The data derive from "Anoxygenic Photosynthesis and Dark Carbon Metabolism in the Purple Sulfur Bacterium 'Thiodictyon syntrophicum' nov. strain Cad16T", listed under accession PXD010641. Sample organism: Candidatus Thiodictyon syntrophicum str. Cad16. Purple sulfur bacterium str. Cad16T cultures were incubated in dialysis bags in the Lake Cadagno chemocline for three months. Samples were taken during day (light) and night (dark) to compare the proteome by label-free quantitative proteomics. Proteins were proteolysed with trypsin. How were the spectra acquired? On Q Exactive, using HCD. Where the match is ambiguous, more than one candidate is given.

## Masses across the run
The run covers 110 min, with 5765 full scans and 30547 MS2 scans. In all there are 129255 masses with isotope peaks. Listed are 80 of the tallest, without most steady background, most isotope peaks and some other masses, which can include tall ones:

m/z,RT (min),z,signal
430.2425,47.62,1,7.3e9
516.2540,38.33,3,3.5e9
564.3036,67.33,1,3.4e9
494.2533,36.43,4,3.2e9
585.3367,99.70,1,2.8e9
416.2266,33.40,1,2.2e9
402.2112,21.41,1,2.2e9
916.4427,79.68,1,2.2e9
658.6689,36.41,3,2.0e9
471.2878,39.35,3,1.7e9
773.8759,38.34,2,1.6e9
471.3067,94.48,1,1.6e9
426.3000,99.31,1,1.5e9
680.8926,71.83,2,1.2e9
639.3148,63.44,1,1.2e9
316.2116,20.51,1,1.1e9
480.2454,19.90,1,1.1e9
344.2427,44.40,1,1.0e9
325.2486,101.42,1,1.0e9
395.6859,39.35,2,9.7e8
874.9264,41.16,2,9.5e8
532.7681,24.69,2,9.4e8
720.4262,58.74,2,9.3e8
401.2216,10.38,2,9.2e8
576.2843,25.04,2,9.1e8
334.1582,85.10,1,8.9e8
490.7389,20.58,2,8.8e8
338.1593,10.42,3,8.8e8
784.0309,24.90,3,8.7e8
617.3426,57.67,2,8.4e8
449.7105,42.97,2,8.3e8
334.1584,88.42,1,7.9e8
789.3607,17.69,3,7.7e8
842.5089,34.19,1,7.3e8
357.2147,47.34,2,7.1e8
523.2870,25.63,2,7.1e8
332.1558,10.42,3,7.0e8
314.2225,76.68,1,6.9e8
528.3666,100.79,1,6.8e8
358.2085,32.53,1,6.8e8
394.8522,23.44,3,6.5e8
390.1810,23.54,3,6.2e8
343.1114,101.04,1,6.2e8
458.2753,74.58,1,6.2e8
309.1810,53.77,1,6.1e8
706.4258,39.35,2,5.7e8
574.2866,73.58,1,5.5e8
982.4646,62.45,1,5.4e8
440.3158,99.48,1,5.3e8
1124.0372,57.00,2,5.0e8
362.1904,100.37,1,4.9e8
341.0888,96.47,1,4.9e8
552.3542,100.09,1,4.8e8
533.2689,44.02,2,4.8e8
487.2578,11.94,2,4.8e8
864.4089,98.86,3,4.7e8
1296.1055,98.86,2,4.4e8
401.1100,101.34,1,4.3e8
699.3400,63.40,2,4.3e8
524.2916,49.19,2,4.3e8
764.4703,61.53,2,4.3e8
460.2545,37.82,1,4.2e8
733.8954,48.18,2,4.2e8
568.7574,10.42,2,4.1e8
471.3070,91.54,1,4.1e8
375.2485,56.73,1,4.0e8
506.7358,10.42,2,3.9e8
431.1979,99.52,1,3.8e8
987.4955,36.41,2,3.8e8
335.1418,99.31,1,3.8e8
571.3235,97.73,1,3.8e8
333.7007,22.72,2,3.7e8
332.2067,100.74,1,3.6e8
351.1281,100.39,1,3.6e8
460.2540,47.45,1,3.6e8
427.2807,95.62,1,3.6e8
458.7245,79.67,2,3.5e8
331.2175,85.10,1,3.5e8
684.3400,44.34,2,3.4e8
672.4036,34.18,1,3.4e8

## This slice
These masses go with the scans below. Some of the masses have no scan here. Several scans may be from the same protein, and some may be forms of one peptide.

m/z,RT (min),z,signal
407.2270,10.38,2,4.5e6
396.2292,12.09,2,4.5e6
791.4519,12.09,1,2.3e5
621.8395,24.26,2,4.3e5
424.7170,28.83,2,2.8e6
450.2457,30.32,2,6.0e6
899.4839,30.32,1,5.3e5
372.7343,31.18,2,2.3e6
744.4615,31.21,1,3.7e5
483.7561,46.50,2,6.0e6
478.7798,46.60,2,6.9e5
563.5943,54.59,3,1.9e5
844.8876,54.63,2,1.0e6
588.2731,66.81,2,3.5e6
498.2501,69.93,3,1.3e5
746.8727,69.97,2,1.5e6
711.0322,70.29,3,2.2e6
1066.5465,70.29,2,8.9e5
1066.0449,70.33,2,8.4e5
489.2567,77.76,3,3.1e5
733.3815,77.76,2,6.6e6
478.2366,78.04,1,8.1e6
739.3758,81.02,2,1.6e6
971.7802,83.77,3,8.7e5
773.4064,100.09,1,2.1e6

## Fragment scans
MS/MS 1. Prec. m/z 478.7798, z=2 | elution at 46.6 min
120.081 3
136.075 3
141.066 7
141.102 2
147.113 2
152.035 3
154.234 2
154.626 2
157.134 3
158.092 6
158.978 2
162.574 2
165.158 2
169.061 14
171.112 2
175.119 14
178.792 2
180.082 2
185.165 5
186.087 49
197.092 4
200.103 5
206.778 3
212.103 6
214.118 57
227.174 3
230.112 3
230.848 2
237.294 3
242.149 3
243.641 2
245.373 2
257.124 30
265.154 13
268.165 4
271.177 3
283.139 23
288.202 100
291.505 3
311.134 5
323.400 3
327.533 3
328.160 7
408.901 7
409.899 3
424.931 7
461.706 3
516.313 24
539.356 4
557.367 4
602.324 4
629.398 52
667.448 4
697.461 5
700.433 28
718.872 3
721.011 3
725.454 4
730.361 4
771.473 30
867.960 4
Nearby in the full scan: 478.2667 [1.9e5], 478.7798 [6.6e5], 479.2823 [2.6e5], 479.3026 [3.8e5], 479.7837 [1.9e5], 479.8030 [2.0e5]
Top hit: ANAAIIDLR (prob. 99%)
From: a variant or close relative of DUF2333 domain-containing protein (THSYN_19225, A0A2K8UBA2, Candidatus Thiodictyon)
Peaks accounted for: {"y1": 175.119, "y2": 288.202, "y4": 516.313, "y5": 629.398, "y6": 700.433, "y7": 771.473, "b2": 186.087, "b3": 257.124, "b4": 328.160, "y2-NH3": 271.177, "b2-NH3": 169.061, "b4-NH3": 311.134, "a2": 158.092, "int. II": 227.174}

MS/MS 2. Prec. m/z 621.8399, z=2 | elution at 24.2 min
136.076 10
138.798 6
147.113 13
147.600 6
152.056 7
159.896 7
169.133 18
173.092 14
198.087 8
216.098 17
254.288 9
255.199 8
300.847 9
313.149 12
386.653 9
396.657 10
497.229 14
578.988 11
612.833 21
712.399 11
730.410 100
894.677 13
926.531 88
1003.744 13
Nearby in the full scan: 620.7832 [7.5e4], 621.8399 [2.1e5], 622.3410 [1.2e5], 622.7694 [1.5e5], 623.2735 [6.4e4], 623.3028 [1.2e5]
Top hit: QSTPVPSQAVTK (prob. 90%)
From: a variant or close relative of DUF2333 domain-containing protein (THSYN_19225, A0A2K8UBA2, Candidatus Thiodictyon)
Peaks accounted for: {"y1": 147.113, "y7": 730.410, "y9": 926.531, "b2": 216.098, "y7-H2O": 712.399, "b2-H2O": 198.087, "precursor-H2O^2+": 612.833, "int. PSQ": 313.149}

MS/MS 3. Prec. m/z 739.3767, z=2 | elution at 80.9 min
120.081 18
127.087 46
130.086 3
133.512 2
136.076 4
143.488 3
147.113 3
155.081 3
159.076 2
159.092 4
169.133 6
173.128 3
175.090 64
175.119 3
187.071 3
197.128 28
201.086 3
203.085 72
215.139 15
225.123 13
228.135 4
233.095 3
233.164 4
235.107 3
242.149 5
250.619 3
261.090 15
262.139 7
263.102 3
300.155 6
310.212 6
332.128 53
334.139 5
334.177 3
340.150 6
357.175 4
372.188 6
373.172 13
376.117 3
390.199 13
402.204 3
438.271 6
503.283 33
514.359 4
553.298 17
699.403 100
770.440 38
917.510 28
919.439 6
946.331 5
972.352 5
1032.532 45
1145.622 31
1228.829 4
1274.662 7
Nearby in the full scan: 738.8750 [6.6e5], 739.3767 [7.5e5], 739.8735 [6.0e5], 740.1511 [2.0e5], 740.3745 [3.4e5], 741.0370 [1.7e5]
Top hit: AMEIDFAPVLQDK via the M+1 peak (prob. 99%)
From: DUF2333 domain-containing protein (THSYN_19225, A0A2K8UBA2, Candidatus Thiodictyon)
Peaks accounted for: {"y1": 147.113, "y2": 262.139, "y3": 390.199, "y4": 503.283, "y6": 699.403, "y7": 770.440, "y8": 917.510, "y9": 1032.532, "y10": 1145.622, "y11": 1274.662, "b2": 203.085, "b3": 332.128, "y1-NH3": 130.086, "y3-H2O": 372.188, "y3-NH3": 373.172, "a2": 175.090, "int. PV-CO": 169.133, "int. PV": 197.128, "int. ME-CO": 233.095, "int. DF-CO": 235.107, "int. LQ": 242.149, "int. ME": 261.090, "int. DF": 263.102, "int. PVL": 310.212, "int. DFA": 334.139, "int. LQD": 357.175, "int. PVLQ": 438.271, "int. PVLQD": 553.298, "F immonium": 120.081}

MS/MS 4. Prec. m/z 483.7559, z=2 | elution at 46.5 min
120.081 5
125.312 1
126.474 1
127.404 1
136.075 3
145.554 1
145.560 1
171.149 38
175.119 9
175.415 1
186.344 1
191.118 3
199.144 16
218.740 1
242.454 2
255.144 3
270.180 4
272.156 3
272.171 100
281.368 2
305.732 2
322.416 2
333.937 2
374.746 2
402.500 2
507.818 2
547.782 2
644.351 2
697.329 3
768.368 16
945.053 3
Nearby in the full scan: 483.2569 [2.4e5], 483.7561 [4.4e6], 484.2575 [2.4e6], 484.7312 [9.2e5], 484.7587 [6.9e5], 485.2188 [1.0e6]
Top hit: VVAFYDPR (prob. 98%)
From: DUF2333 domain-containing protein (THSYN_19225, A0A2K8UBA2, Candidatus Thiodictyon)
Peaks accounted for: {"y1": 175.119, "y2": 272.171, "y5": 697.329, "y6": 768.368, "b2": 199.144, "b3": 270.180, "y2-NH3": 255.144, "a2": 171.149, "F immonium": 120.081, "Y immonium": 136.075}

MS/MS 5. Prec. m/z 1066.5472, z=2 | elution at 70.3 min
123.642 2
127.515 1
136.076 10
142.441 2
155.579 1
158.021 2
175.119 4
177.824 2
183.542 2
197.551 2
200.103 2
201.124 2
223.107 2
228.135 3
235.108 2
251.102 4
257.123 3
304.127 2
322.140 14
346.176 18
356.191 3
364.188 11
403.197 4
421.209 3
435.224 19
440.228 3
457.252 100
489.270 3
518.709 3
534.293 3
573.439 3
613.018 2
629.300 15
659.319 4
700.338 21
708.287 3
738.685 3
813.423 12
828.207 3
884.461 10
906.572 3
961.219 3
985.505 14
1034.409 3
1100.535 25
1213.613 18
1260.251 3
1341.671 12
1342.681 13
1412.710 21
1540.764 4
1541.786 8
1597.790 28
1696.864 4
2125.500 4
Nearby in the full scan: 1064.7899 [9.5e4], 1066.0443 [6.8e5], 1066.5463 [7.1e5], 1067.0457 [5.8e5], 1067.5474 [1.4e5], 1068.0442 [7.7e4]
Top hit: LSYAVGQAQLDTALAGDPNAR via the M+1 peak (prob. 99%)
From: DUF2333 domain-containing protein (THSYN_19225, A0A2K8UBA2, Candidatus Thiodictyon)
Peaks accounted for: {"y1": 175.119, "y4": 457.252, "y6": 629.300, "y7": 700.338, "y8": 813.423, "y9": 884.461, "y10": 985.505, "y11": 1100.535, "y12": 1213.613, "y13": 1341.671, "y14": 1412.710, "y15": 1540.764, "y16": 1597.790, "y17": 1696.864, "b2": 201.124, "b3": 364.188, "b4": 435.224, "b5": 534.293, "y4-NH3": 440.228, "b3-H2O": 346.176, "b16-H2O": 1541.786, "int. QA": 200.103, "int. SY-CO": 223.107, "int. AVG": 228.135, "int. YA": 235.108, "int. SY": 251.102, "int. GQA": 257.123, "int. SYA-H2O": 304.127, "int. SYA": 322.140, "int. AVGQ": 356.191, "int. SYAV": 421.209, "Y immonium": 136.076, "y13 iso1": 1342.681}

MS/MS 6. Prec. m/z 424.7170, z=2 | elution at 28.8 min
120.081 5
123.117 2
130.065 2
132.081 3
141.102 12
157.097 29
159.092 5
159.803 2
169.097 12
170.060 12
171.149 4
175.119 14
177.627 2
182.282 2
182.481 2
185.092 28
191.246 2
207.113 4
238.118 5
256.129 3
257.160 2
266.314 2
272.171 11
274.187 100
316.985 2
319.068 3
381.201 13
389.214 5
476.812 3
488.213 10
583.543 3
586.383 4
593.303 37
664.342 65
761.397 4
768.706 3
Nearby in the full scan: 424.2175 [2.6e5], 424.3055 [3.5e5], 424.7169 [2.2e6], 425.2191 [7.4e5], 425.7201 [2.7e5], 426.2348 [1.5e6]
Top hit: SPAGFDVR (prob. 99%)
From: DUF2333 domain-containing protein (THSYN_19225, A0A2K8UBA2, Candidatus Thiodictyon)
Peaks accounted for: {"y1": 175.119, "y2": 274.187, "y3": 389.214, "y5": 593.303, "y6": 664.342, "y7": 761.397, "y7^2+": 381.201, "b2": 185.092, "b3": 256.129, "y2-NH3": 257.160, "b3-H2O": 238.118, "a2": 157.097, "int. PA-CO": 141.102, "int. PA": 169.097, "int. PAGFD": 488.213, "F immonium": 120.081}

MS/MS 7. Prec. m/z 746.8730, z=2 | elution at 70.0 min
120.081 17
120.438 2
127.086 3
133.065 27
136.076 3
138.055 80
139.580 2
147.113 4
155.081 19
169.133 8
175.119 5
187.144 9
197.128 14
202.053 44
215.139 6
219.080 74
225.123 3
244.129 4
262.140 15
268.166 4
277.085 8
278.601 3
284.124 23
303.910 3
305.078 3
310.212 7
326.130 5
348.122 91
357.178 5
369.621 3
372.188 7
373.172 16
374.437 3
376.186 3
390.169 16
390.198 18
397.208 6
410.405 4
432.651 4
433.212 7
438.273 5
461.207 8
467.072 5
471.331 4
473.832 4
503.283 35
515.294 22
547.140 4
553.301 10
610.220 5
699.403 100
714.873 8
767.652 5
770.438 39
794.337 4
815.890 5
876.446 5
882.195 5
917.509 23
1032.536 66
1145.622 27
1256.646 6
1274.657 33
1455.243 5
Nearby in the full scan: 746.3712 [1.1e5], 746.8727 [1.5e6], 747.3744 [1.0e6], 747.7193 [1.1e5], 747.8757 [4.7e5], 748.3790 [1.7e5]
Top hit: AM[+15.9949]EIDFAPVLQDK (prob. 99%)
From: DUF2333 domain-containing protein (THSYN_19225, A0A2K8UBA2, Candidatus Thiodictyon)
Peaks accounted for: {"y1": 147.113, "y2": 262.140, "y3": 390.198, "y4": 503.283, "y6": 699.403, "y7": 770.438, "y8": 917.509, "y9": 1032.536, "y10": 1145.622, "y11": 1274.657, "b2": 219.080, "b3": 348.122, "b4": 461.207, "b7": 794.337, "y2-H2O": 244.129, "y3-H2O": 372.188, "y3-NH3": 373.172, "y11-H2O": 1256.646, "b2-CH4SO": 155.081, "b3-CH4SO": 284.124, "b4-CH4SO": 397.208, "a4": 433.212, "precursor-CH4SO^2+": 714.873, "int. PV-CO": 169.133, "int. PV": 197.128, "int. APV": 268.166, "int. M[+15.9949]E": 277.085, "int. PVL": 310.212, "int. LQD": 357.178, "int. IDF": 376.186, "int. M[+15.9949]EI": 390.169, "int. PVLQ": 438.273, "int. PVLQD": 553.301, "F immonium": 120.081}

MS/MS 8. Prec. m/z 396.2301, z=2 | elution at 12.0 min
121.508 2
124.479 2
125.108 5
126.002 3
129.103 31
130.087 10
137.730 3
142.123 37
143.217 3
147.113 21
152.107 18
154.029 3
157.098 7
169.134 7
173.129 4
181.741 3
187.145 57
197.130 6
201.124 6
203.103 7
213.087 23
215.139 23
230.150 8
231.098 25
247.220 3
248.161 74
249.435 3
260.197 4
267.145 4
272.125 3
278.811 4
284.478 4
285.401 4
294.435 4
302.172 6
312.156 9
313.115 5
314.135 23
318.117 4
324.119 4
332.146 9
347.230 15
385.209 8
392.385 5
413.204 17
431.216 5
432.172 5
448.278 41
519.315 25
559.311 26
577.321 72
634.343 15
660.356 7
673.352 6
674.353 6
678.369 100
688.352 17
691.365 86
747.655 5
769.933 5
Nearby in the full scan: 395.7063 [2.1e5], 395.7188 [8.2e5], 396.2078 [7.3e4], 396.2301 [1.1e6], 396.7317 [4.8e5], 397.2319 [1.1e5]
Top hit: LTETVTK (prob. 99%)
From: DUF2333 domain-containing protein (THSYN_19225, A0A2K8UBA2, Candidatus Thiodictyon)
Peaks accounted for: {"y1": 147.113, "y2": 248.161, "y3": 347.230, "y4": 448.278, "y5": 577.321, "y6": 678.369, "b2": 215.139, "y1-H2O": 129.103, "y1-NH3": 130.087, "y2-H2O": 230.150, "y5-H2O": 559.311, "y6-H2O": 660.356, "b2-H2O": 197.130, "a2": 187.145, "int. TV-CO": 173.129, "int. TV": 201.124, "int. TE-CO": 203.103, "int. TE-H2O": 213.087, "int. TE": 231.098, "int. TVT": 302.172, "int. TET-H2O": 314.135, "int. TET": 332.146, "int. TETV": 431.216}
Looks chimeric with: VGDSATLK (2+), giving b2 157.098, y2 260.197, b3 272.125, y5 519.315, y6 634.343, y7 691.365

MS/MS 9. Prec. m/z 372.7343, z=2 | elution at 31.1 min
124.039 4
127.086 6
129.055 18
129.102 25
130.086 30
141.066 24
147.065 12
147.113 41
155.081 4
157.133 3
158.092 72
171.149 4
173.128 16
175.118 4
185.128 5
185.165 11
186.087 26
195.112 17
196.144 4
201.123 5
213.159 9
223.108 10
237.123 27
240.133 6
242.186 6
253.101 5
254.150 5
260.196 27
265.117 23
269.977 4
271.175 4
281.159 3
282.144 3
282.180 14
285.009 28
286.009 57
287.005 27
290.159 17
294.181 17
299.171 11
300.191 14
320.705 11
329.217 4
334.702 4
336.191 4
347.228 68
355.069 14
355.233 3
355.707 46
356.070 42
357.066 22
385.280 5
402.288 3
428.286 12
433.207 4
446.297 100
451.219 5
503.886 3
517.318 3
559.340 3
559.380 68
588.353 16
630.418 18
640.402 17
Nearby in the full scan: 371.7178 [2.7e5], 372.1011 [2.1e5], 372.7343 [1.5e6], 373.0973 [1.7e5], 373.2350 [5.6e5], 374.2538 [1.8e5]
Top hit: NALVSLK (prob. 99%)
From: DUF2333 domain-containing protein (THSYN_19225, A0A2K8UBA2, Candidatus Thiodictyon)
Peaks accounted for: {"y1": 147.113, "y2": 260.196, "y3": 347.228, "y4": 446.297, "y5": 559.380, "y6": 630.418, "b2": 186.087, "b3": 299.171, "y1-H2O": 129.102, "y1-NH3": 130.086, "y2-H2O": 242.186, "y3-H2O": 329.217, "y4-H2O": 428.286, "b3-H2O": 281.159, "b3-NH3": 282.144, "a2": 158.092, "a3": 271.175, "int. AL-CO": 157.133, "int. SL-CO": 173.128, "int. AL": 185.128, "int. LV-CO": 185.165, "int. SL": 201.123, "int. LV": 213.159, "int. LVS-H2O": 282.180, "int. LVS": 300.191}

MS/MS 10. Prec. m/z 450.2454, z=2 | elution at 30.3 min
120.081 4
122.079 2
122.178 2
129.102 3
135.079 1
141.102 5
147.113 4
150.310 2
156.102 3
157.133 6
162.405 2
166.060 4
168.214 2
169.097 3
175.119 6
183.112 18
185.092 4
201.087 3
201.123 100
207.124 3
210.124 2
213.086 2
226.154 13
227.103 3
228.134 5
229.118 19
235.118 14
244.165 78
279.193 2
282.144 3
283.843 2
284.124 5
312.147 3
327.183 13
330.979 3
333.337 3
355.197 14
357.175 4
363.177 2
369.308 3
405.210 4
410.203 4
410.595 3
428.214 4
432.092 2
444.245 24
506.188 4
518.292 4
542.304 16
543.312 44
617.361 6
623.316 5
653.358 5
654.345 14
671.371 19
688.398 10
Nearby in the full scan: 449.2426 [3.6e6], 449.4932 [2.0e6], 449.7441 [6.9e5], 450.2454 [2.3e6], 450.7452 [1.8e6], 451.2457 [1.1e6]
Top hit: DLQVAEPK (prob. 99%)
From: DUF2333 domain-containing protein (THSYN_19225, A0A2K8UBA2, Candidatus Thiodictyon)
Peaks accounted for: {"y1": 147.113, "y2": 244.165, "y4": 444.245, "y5": 543.312, "y6": 671.371, "b2": 229.118, "b3": 357.175, "y1-H2O": 129.102, "y2-H2O": 226.154, "y3-H2O": 355.197, "y6-H2O": 653.358, "y6-NH3": 654.345, "y6-H2O^2+": 327.183, "a2": 201.123, "int. AE": 201.087, "int. EP": 227.103, "int. QV": 228.134, "int. QVAE": 428.214}

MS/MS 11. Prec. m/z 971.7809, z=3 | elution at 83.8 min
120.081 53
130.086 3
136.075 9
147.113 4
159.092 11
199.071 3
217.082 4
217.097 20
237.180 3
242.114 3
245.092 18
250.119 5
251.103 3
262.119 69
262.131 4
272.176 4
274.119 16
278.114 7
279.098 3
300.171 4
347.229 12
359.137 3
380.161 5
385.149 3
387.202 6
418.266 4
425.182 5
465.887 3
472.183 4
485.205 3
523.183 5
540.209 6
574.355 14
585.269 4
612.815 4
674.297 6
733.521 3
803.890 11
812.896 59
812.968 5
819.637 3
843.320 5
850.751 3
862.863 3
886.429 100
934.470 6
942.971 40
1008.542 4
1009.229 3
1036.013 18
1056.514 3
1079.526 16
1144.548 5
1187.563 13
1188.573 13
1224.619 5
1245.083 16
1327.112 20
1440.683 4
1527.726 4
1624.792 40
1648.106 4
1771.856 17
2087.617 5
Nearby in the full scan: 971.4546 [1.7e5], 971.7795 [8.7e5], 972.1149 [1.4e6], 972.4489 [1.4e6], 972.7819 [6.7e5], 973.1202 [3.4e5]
Top hit: FNYDSESWIFPSSESEYRDGVASLK (prob. 99%)
From: DUF2333 domain-containing protein (THSYN_19225, A0A2K8UBA2, Candidatus Thiodictyon)
Peaks accounted for: {"y1": 147.113, "y3": 347.229, "y4": 418.266, "y6": 574.355, "y9": 1008.542, "y11": 1224.619, "y11^2+": 612.815, "y14": 1527.726, "y15": 1624.792, "y15^2+": 812.896, "y16": 1771.856, "y16^2+": 886.429, "y17^2+": 942.971, "y18^2+": 1036.013, "y19^2+": 1079.526, "y21^2+": 1187.563, "y22^2+": 1245.083, "b2": 262.119, "b3": 425.182, "b4": 540.209, "b7": 843.320, "y1-NH3": 130.086, "y15-H2O^2+": 803.890, "b2-NH3": 245.092, "b4-NH3": 523.183, "int. SE-H2O": 199.071, "int. SE": 217.082, "int. NY-CO": 250.119, "int. YD-CO": 251.103, "int. WI-CO": 272.176, "int. SW": 274.119, "int. NY": 278.114, "int. YD": 279.098, "int. WI": 300.171, "int. SWI": 387.202, "F immonium": 120.081, "Y immonium": 136.075, "W immonium": 159.092}

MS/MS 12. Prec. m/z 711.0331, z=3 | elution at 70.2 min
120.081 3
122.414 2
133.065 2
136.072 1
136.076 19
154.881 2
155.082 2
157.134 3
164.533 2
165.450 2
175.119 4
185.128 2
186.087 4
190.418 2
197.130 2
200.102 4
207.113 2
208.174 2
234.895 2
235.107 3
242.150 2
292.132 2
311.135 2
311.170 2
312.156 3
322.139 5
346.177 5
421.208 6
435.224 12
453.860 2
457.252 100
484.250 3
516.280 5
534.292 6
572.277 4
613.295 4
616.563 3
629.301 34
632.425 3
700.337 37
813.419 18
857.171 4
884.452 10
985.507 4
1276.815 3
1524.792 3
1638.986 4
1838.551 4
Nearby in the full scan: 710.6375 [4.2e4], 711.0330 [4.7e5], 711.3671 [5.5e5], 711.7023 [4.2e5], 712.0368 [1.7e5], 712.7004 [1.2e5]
Top hit: LSYAVGQAQLDTALAGDPNAR (prob. 99%)
From: DUF2333 domain-containing protein (THSYN_19225, A0A2K8UBA2, Candidatus Thiodictyon)
Peaks accounted for: {"y1": 175.119, "y4": 457.252, "y5": 572.277, "y6": 629.301, "y7": 700.337, "y8": 813.419, "y9": 884.452, "y10": 985.507, "b4": 435.224, "b5": 534.292, "y10-H2O^2+": 484.250, "b3-H2O": 346.177, "b5-H2O": 516.280, "int. AL-CO": 157.134, "int. AL": 185.128, "int. GQ": 186.087, "int. QA": 200.102, "int. YA-CO": 207.113, "int. YA": 235.107, "int. QL": 242.150, "int. SYA": 322.139, "int. SYAV": 421.208, "Y immonium": 136.076}

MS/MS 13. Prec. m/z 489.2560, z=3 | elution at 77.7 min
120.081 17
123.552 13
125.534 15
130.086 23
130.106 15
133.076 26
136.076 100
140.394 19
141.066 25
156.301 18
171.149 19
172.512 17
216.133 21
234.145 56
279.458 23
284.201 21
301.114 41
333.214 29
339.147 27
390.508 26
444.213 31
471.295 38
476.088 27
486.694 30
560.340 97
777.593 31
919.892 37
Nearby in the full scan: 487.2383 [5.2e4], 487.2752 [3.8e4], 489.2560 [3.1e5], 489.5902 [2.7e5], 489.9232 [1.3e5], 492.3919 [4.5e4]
Top hit: ADNLTDYLQVVSK (prob. 90%)
From: DUF2333 domain-containing protein (THSYN_19225, A0A2K8UBA2, Candidatus Thiodictyon)
Peaks accounted for: {"y2": 234.145, "y3": 333.214, "y5": 560.340, "b3": 301.114, "y1-NH3": 130.086, "y2-H2O": 216.133, "Y immonium": 136.076}

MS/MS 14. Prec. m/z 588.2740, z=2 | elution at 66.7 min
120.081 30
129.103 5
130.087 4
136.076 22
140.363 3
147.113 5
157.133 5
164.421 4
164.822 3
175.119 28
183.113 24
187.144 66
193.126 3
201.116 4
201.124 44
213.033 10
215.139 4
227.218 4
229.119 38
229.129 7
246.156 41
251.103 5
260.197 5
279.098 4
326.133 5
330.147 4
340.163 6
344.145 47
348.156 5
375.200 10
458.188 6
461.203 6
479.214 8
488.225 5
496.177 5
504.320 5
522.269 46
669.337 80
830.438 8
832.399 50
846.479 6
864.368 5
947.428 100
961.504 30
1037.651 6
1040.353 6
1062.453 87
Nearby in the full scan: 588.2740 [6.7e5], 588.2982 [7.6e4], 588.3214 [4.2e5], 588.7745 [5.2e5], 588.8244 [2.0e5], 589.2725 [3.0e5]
Top hit: IDDYFFEAR (prob. 99%)
From: DUF2333 domain-containing protein (THSYN_19225, A0A2K8UBA2, Candidatus Thiodictyon)
Peaks accounted for: {"y1": 175.119, "y2": 246.156, "y3": 375.200, "y4": 522.269, "y5": 669.337, "y6": 832.399, "y7": 947.428, "y8": 1062.453, "b2": 229.119, "b3": 344.145, "y2-NH3": 229.129, "b3-H2O": 326.133, "a2": 201.124, "int. DY-CO": 251.103, "int. DY": 279.098, "int. FEA-H2O": 330.147, "int. FEA": 348.156, "F immonium": 120.081, "Y immonium": 136.076}

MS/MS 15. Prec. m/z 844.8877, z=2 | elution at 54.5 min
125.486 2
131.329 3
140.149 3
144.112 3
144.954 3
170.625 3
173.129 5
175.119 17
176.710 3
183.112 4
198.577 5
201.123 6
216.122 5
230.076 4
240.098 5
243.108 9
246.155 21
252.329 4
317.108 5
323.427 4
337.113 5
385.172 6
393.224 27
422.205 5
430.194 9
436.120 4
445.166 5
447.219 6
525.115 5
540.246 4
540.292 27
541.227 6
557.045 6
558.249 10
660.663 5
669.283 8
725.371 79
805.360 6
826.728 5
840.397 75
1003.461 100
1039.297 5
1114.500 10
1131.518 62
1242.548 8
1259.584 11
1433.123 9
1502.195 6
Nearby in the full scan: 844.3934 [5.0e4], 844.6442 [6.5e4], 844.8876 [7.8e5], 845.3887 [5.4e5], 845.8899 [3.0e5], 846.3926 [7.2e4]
Top hit: LSDNQQYDGQFFAR (prob. 99%)
From: DUF2333 domain-containing protein (THSYN_19225, A0A2K8UBA2, Candidatus Thiodictyon)
Peaks accounted for: {"y1": 175.119, "y2": 246.155, "y3": 393.224, "y4": 540.292, "y6": 725.371, "y7": 840.397, "y8": 1003.461, "y9": 1131.518, "y10": 1259.584, "b2": 201.123, "b4": 430.194, "b5": 558.249, "y9-NH3": 1114.500, "y10-NH3": 1242.548, "b2-H2O": 183.112, "b5-NH3": 541.227, "b6-NH3": 669.283, "a2": 173.129, "int. DN": 230.076, "int. NQ": 243.108, "int. SDN": 317.108, "int. SDNQ": 445.166}

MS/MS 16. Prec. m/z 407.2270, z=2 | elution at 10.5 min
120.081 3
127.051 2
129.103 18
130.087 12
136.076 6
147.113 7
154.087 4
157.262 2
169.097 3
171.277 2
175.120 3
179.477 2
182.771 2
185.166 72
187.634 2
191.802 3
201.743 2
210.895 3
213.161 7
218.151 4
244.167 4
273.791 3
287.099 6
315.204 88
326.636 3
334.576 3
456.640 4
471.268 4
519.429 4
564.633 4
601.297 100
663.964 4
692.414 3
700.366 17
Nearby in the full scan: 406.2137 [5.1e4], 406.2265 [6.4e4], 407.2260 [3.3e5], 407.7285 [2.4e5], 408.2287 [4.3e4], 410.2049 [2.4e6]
Top hit: LVGNDPAK (prob. 99%)
From: DUF2333 domain-containing protein (THSYN_19225, A0A2K8UBA2, Candidatus Thiodictyon)
Peaks accounted for: {"y1": 147.113, "y2": 218.151, "y3": 315.204, "y6": 601.297, "y7": 700.366, "b2": 213.161, "y1-H2O": 129.103, "y1-NH3": 130.087, "a2": 185.166, "int. PA": 169.097, "int. GND": 287.099}

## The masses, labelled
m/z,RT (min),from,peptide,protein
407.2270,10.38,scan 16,LVGNDPAK,DUF2333 domain-containing protein (A0A2K8UBA2)
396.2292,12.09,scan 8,LTETVTK,DUF2333 domain-containing protein (A0A2K8UBA2)
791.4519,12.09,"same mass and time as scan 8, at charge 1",LTETVTK,DUF2333 domain-containing protein (A0A2K8UBA2)
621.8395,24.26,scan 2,QSTPVPSQAVTK,a variant or close relative of DUF2333 domain-containing protein (A0A2K8UBA2)
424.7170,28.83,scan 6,SPAGFDVR,DUF2333 domain-containing protein (A0A2K8UBA2)
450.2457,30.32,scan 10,DLQVAEPK,DUF2333 domain-containing protein (A0A2K8UBA2)
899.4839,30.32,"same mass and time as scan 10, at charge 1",DLQVAEPK,DUF2333 domain-containing protein (A0A2K8UBA2)
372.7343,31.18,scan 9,NALVSLK,DUF2333 domain-containing protein (A0A2K8UBA2)
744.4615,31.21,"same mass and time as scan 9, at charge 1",NALVSLK,DUF2333 domain-containing protein (A0A2K8UBA2)
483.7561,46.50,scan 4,VVAFYDPR,DUF2333 domain-containing protein (A0A2K8UBA2)
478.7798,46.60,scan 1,ANAAIIDLR,a variant or close relative of DUF2333 domain-containing protein (A0A2K8UBA2)
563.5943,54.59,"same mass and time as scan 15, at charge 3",LSDNQQYDGQFFAR,DUF2333 domain-containing protein (A0A2K8UBA2)
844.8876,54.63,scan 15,LSDNQQYDGQFFAR,DUF2333 domain-containing protein (A0A2K8UBA2)
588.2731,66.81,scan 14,IDDYFFEAR,DUF2333 domain-containing protein (A0A2K8UBA2)
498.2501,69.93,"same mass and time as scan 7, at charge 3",AM[+15.9949]EIDFAPVLQDK,DUF2333 domain-containing protein (A0A2K8UBA2)
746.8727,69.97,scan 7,AM[+15.9949]EIDFAPVLQDK,DUF2333 domain-containing protein (A0A2K8UBA2)
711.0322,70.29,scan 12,LSYAVGQAQLDTALAGDPNAR,DUF2333 domain-containing protein (A0A2K8UBA2)
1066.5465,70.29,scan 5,LSYAVGQAQLDTALAGDPNAR via the M+1 peak,DUF2333 domain-containing protein (A0A2K8UBA2)
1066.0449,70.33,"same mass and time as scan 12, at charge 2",LSYAVGQAQLDTALAGDPNAR,DUF2333 domain-containing protein (A0A2K8UBA2)
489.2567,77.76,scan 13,ADNLTDYLQVVSK,DUF2333 domain-containing protein (A0A2K8UBA2)
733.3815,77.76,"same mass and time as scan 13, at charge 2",ADNLTDYLQVVSK,DUF2333 domain-containing protein (A0A2K8UBA2)
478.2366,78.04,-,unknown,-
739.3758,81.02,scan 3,AMEIDFAPVLQDK via the M+1 peak,DUF2333 domain-containing protein (A0A2K8UBA2)
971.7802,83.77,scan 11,FNYDSESWIFPSSESEYRDGVASLK,DUF2333 domain-containing protein (A0A2K8UBA2)
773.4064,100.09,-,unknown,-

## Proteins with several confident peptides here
- Scans 1, 2, 3, 4, 5, 6, 7, 8, 9, 10, 11, 12, 13, 14, 15 and 16: 14 peptides of DUF2333 domain-containing protein (THSYN_19225, A0A2K8UBA2, Candidatus Thiodictyon) or of its close relatives.